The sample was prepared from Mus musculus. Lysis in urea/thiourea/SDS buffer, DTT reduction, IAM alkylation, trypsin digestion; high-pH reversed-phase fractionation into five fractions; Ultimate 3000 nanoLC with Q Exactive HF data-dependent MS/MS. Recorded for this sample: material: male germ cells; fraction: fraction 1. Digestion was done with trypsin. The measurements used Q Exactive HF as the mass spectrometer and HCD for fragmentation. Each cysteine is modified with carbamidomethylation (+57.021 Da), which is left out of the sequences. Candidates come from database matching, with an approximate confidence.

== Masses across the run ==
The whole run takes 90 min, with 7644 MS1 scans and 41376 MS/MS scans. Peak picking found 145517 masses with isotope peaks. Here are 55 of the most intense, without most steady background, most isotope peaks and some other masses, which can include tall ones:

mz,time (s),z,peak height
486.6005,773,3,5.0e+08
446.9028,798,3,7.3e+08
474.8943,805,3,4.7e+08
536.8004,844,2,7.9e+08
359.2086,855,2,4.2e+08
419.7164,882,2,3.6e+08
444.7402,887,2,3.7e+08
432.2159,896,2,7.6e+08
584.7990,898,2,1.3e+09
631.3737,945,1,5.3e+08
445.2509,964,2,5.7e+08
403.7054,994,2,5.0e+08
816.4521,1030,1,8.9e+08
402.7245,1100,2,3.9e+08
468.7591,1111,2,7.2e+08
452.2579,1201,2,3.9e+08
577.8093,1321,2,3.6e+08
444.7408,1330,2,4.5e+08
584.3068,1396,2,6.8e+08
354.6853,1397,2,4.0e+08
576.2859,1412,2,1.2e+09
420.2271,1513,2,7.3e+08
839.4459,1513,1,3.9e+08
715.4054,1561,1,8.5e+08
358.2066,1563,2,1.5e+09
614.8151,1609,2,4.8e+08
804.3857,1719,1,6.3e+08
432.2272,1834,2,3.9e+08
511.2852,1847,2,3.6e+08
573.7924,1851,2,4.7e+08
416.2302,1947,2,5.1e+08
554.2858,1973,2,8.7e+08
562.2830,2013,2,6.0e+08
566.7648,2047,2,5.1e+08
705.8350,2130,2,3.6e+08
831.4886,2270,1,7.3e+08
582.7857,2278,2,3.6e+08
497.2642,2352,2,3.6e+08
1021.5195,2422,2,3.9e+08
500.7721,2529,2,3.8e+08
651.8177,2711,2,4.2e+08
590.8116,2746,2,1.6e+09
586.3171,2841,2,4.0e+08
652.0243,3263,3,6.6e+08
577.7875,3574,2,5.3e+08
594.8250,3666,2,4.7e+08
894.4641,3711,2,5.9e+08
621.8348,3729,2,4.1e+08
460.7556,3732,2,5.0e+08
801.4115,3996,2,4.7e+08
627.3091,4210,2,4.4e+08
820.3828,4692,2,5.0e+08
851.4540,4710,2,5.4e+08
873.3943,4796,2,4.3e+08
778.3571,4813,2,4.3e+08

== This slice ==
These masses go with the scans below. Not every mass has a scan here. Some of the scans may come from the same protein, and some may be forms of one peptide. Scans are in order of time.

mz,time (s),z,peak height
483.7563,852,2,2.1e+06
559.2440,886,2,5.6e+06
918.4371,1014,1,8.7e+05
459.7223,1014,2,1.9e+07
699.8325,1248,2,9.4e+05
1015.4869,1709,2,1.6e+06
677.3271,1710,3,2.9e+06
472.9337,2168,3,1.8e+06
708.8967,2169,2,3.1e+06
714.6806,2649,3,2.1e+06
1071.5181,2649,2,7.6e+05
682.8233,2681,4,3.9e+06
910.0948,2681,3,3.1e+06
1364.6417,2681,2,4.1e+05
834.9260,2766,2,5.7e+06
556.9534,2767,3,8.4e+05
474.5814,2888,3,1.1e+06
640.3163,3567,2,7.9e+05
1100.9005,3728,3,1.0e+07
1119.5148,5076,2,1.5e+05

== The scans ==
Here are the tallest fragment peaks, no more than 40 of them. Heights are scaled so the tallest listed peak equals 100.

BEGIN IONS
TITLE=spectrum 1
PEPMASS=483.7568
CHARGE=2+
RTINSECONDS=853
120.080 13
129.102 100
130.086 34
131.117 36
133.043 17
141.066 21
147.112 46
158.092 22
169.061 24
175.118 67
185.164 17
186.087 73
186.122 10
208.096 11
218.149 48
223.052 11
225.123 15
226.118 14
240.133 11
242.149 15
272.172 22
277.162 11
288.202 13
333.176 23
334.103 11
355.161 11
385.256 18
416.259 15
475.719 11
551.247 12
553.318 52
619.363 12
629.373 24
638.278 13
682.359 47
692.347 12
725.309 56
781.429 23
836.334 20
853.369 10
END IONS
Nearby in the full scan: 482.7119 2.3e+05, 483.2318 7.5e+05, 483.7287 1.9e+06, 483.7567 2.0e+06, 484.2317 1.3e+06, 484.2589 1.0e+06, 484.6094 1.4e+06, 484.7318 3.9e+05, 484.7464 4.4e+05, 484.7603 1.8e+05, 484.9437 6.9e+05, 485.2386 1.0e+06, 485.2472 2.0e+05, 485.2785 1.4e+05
Rank 1: ANVEHQLR
P(correct): 0.99
Source protein: Aurora kinase A (Aurka, P97477)
Assignments:
175.118  y1
288.202  y2
416.259  y3
553.318  y4
277.162  y4^2
682.359  y5
781.429  y6
186.087  b2
169.061  b2-NH3
158.092  a2

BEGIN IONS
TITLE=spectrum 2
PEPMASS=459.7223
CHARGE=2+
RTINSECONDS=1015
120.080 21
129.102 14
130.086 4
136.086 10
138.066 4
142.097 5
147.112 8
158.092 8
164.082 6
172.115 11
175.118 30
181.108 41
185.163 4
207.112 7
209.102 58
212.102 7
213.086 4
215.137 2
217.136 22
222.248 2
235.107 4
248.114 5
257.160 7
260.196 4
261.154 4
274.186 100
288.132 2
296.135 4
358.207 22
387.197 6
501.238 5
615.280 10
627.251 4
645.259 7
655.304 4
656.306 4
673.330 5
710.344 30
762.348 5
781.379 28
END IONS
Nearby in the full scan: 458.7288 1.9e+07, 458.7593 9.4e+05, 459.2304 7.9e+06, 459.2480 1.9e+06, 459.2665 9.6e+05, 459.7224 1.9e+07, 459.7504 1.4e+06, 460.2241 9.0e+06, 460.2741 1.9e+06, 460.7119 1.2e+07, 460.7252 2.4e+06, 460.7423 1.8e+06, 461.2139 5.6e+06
Rank 1: HASFSDVR
P(correct): 0.99
Source protein: tRNA (uracil-5-)-methyltransferase homolog A (Trmt2a, Q8BNV1)
Assignments:
175.118  y1
274.186  y2
710.344  y6
781.379  y7
209.102  b2
296.135  b3
645.259  b6
158.092  y1-NH3
257.160  y2-NH3
627.251  b6-H2O
181.108  a2
207.112  SF-CO internal
235.107  SF internal
120.080  F immonium
Probable second peptide in the scan: ASFNNPDR (2+), giving y3 387.197, y4 501.238, y5 615.280, y6 762.348

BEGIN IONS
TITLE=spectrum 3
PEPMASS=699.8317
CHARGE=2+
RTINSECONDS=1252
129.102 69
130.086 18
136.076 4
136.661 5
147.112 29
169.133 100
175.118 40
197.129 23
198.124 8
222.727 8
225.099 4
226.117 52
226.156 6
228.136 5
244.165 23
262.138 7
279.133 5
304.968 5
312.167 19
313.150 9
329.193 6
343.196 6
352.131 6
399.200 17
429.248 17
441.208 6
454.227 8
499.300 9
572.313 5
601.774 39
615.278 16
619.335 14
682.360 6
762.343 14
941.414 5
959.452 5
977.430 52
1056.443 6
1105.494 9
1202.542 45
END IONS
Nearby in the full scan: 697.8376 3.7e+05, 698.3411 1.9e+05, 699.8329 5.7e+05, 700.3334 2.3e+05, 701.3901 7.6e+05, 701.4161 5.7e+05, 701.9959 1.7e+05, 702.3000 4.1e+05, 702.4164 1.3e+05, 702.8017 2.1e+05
Rank 1: PVPQSQFSEHDK
P(correct): 0.99
Source protein: Tight junction protein 1 (Tjp1, P39447)
Assignments:
147.112  y1
262.138  y2
399.200  y3
615.278  y5
762.343  y6
977.430  y8
1105.494  y9
1202.542  y10
601.774  y10^2
197.129  b2
129.102  y1-H2O
130.086  y1-NH3
169.133  a2
198.124  PQ-CO internal
226.117  PQ internal
313.150  PQS internal
441.208  PQSQ internal

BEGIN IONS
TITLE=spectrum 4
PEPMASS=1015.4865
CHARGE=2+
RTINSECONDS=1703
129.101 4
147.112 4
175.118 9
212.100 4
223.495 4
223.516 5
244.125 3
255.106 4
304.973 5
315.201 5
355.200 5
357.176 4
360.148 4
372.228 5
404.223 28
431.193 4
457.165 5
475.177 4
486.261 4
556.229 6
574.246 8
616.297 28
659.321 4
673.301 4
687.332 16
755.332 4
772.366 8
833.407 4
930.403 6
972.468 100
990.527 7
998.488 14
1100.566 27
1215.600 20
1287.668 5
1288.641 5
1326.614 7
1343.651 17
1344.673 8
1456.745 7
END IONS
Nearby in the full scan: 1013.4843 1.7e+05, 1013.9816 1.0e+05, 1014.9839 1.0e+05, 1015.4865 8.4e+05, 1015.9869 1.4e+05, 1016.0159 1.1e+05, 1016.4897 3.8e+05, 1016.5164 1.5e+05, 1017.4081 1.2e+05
Rank 1: GSQSDVLQDKPSTAPDAASR
P(correct): 0.99
Source protein: G2 and S phase-expressed protein 1 (Gtse1, Q8R080)
Assignments:
175.118  y1
404.223  y4
616.297  y6
972.468  y10
1100.566  y11
1215.600  y12
1456.745  y14
360.148  b4
475.177  b5
574.246  b6
687.332  b7
930.403  b9
1343.651  b13
255.106  b3-H2O
457.165  b5-H2O
556.229  b6-H2O
1326.614  b13-NH3
357.176  LQD internal

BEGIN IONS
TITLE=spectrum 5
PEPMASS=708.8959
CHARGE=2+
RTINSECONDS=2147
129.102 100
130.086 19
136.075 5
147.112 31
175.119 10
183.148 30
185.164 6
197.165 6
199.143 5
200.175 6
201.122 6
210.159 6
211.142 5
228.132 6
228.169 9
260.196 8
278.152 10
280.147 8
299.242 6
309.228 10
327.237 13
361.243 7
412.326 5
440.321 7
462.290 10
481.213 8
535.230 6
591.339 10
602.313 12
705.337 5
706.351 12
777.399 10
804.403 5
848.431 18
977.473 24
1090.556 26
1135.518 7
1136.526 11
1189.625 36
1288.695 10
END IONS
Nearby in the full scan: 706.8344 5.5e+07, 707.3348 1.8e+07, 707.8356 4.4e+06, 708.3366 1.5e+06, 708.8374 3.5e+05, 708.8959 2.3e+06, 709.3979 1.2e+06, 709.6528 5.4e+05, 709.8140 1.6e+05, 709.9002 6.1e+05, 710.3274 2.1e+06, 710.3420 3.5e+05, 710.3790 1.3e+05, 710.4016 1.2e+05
Rank 1: KVVLEAADETTLK
P(correct): 0.99
Source protein: Putative peptidyl-tRNA hydrolase PTRHD1 (Ptrhd1, D3Z4S3)
Assignments:
147.112  y1
260.196  y2
361.243  y3
462.290  y4
777.399  y7
848.431  y8
977.473  y9
1090.556  y10
1189.625  y11
1288.695  y12
228.169  b2
327.237  b3
440.321  b4
129.102  y1-H2O
130.086  y1-NH3
210.159  b2-H2O
211.142  b2-NH3
309.228  b3-H2O
200.175  a2
299.242  a3
412.326  a4
199.143  VV internal

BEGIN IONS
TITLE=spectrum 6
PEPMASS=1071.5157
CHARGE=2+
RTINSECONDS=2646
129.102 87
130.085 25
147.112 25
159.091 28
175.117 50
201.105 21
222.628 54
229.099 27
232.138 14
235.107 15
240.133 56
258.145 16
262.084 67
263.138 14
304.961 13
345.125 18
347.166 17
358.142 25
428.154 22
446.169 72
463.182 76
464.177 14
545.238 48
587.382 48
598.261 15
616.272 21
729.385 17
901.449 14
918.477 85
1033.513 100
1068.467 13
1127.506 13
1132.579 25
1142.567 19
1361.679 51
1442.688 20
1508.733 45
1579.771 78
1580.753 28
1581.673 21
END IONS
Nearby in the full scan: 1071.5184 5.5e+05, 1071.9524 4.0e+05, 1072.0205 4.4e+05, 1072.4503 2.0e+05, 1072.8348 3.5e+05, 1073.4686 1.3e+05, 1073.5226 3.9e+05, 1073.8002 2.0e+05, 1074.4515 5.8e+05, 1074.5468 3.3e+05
Rank 1: TCTTVAFTQVN(+0.98)SEDKGALAK
P(correct): 0.99
Source protein: Large ribosomal subunit protein eL8 (Rpl7a, P12970)
Assignments:
147.112  y1
587.382  y6
918.477  y9
1033.513  y10
1132.579  y11
1361.679  y13
1508.733  y14
1579.771  y15
262.084  b2
464.177  b4
129.102  y1-H2O
130.085  y1-NH3
901.449  y9-NH3
345.125  b3-H2O
446.169  b4-H2O
545.238  b5-H2O
616.272  b6-H2O

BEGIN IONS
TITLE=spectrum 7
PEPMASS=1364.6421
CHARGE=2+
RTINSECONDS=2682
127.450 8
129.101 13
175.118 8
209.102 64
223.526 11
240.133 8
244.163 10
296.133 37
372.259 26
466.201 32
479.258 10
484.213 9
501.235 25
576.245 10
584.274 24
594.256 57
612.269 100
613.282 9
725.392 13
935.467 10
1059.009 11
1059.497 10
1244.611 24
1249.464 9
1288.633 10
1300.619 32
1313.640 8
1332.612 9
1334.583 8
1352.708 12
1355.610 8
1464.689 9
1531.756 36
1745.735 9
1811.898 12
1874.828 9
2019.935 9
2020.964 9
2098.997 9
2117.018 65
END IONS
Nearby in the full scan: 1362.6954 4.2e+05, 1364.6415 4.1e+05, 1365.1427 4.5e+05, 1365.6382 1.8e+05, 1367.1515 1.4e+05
Rank 1: AHSSTQPPEFDSGVETFSVHTDKPK
P(correct): 0.90
Source protein: Tight junction protein 1 (Tjp1, P39447)
Assignments:
244.163  y2
372.259  y3
725.392  y6
1288.633  y11
1531.756  y14
2019.935  y18
2117.018  y19
1059.009  y19^2
209.102  b2
296.133  b3
484.213  b5
612.269  b6
129.101  y1-H2O
2098.997  y19-H2O
466.201  b5-H2O
594.256  b6-H2O
584.274  a6
1355.610  parent-H2O^2

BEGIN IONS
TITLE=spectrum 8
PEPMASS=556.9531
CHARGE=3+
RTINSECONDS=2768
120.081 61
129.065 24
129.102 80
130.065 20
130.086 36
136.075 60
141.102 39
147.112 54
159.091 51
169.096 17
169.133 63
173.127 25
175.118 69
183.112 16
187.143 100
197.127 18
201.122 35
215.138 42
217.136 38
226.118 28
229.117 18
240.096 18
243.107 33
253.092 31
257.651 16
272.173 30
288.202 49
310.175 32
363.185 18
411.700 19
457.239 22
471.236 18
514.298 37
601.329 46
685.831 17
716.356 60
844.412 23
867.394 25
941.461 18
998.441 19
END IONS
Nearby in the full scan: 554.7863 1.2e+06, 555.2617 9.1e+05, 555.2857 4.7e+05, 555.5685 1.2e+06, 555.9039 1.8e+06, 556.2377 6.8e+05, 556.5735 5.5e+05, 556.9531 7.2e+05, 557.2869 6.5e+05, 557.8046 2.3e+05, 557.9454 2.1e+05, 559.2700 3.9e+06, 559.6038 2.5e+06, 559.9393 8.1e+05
Rank 1: TLNQLGTPQDSPELR
P(correct): 0.99
Source protein: Syntaxin-7 (Stx7, O70439)
Assignments:
175.118  y1
288.202  y2
514.298  y4
257.651  y4^2
601.329  y5
716.356  y6
844.412  y7
941.461  y8
471.236  y8^2
215.138  b2
457.239  b4
197.127  b2-H2O
187.143  a2

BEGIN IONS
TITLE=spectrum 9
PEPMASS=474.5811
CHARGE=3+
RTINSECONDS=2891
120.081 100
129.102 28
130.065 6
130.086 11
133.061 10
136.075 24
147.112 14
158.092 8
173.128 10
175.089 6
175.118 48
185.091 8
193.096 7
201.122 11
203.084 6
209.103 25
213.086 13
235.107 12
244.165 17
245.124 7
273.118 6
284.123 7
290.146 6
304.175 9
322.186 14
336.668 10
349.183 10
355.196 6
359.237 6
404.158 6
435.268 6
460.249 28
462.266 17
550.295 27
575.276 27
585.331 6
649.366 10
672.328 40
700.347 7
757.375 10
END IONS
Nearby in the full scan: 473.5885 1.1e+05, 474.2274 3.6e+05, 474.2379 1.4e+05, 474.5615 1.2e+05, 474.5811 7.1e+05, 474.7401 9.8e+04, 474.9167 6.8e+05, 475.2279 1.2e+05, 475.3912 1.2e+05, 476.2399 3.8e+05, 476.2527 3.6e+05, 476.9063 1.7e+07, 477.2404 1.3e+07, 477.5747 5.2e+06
Rank 1: HALLDVTPN(+0.98)AVDR
P(correct): 0.99
Source protein: Tight junction protein 1 (Tjp1, P39447)
Assignments:
175.118  y1
290.146  y2
460.249  y4
575.276  y5
672.328  y6
336.668  y6^2
209.103  b2
322.186  b3
435.268  b4
550.295  b5
649.366  b6
158.092  y1-NH3
273.118  y2-NH3
304.175  b3-H2O
173.128  VT-CO internal
185.091  PN(+0.98)-CO internal
201.122  VT internal
213.086  PN(+0.98) internal
284.123  PN(+0.98)A internal

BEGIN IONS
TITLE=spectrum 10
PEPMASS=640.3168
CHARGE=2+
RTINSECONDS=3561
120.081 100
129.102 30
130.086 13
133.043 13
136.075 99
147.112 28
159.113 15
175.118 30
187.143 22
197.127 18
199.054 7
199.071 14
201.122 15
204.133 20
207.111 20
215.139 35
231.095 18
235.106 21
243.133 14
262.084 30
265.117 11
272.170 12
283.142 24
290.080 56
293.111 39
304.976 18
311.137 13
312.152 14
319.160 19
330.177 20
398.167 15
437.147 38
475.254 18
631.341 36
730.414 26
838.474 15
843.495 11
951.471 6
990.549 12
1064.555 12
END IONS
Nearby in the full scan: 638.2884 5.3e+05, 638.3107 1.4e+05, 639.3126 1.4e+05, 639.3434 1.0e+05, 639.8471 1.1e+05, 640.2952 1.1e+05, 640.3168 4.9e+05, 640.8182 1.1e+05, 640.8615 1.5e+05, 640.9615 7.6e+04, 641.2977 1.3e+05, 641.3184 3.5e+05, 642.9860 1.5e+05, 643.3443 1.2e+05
Rank 1: CEFLVGVGVDGK
P(correct): 0.99
Source protein: tRNA (uracil-5-)-methyltransferase homolog A (Trmt2a, Q8BNV1)
Assignments:
147.112  y1
204.133  y2
319.160  y3
475.254  y5
631.341  y7
730.414  y8
843.495  y9
990.549  y10
290.080  b2
437.147  b3
129.102  y1-H2O
130.086  y1-NH3
133.043  a1
262.084  a2
120.081  F immonium

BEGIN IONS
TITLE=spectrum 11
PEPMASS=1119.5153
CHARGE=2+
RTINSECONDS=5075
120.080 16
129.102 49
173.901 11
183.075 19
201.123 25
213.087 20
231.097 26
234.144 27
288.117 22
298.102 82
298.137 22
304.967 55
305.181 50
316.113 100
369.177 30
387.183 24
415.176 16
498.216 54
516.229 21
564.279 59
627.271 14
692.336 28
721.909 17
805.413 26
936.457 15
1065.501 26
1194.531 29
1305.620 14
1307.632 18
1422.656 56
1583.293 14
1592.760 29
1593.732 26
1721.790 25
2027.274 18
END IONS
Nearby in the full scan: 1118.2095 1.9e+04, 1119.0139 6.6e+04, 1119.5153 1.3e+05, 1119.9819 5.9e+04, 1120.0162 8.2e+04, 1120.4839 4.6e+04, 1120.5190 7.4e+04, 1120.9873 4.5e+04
Rank 1: EADVTEGLDLEEMLQCVASK at M+1
P(correct): 0.99
Source protein: SHC SH2 domain-binding protein 1 (Shcbp1, Q9Z179)
Assignments:
234.144  y2
305.181  y3
564.279  y5
692.336  y6
805.413  y7
936.457  y8
1065.501  y9
1194.531  y10
1307.632  y11
1422.656  y12
1592.760  y14
1721.790  y15
316.113  b3
415.176  b4
516.229  b5
129.102  y1-H2O
183.075  b2-H2O
298.102  b3-H2O
498.216  b5-H2O
288.117  a3
387.183  a4
201.123  VT internal
213.087  TE-H2O internal
231.097  TE internal

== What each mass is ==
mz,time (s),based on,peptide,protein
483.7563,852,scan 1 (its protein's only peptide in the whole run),ANVEHQLR,Aurka (rests on one peptide)
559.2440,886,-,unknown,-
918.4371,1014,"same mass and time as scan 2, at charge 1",HASFSDVR,Trmt2a
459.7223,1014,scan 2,HASFSDVR,Trmt2a
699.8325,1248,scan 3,PVPQSQFSEHDK,Tjp1
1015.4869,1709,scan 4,GSQSDVLQDKPSTAPDAASR,Gtse1
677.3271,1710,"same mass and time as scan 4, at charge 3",GSQSDVLQDKPSTAPDAASR,Gtse1
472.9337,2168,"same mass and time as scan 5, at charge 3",KVVLEAADETTLK,Ptrhd1
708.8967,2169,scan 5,KVVLEAADETTLK,Ptrhd1
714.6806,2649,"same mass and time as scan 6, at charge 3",TCTTVAFTQVN(+0.98)SEDKGALAK,Rpl7a
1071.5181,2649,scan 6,TCTTVAFTQVN(+0.98)SEDKGALAK,Rpl7a
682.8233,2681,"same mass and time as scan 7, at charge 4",AHSSTQPPEFDSGVETFSVHTDKPK,Tjp1
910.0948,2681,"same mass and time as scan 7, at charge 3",AHSSTQPPEFDSGVETFSVHTDKPK,Tjp1
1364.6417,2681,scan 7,AHSSTQPPEFDSGVETFSVHTDKPK,Tjp1
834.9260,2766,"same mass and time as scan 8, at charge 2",TLNQLGTPQDSPELR,Stx7
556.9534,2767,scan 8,TLNQLGTPQDSPELR,Stx7
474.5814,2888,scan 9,HALLDVTPN(+0.98)AVDR,Tjp1
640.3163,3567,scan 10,CEFLVGVGVDGK,Trmt2a
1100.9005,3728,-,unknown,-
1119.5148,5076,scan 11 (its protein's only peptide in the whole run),EADVTEGLDLEEMLQCVASK at M+1,Shcbp1 (rests on one peptide)

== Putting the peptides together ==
- Scans 2 and 10: 2 peptides of tRNA (uracil-5-)-methyltransferase homolog A (Trmt2a, Q8BNV1). These scans cover residues 73-80 and 233-244 of its 613 residues.
- Scans 3, 7 and 9: 3 peptides of Tight junction protein 1 (Tjp1, P39447). These scans cover residues 703-715, 1309-1320 and 1574-1598 of its 1745 residues.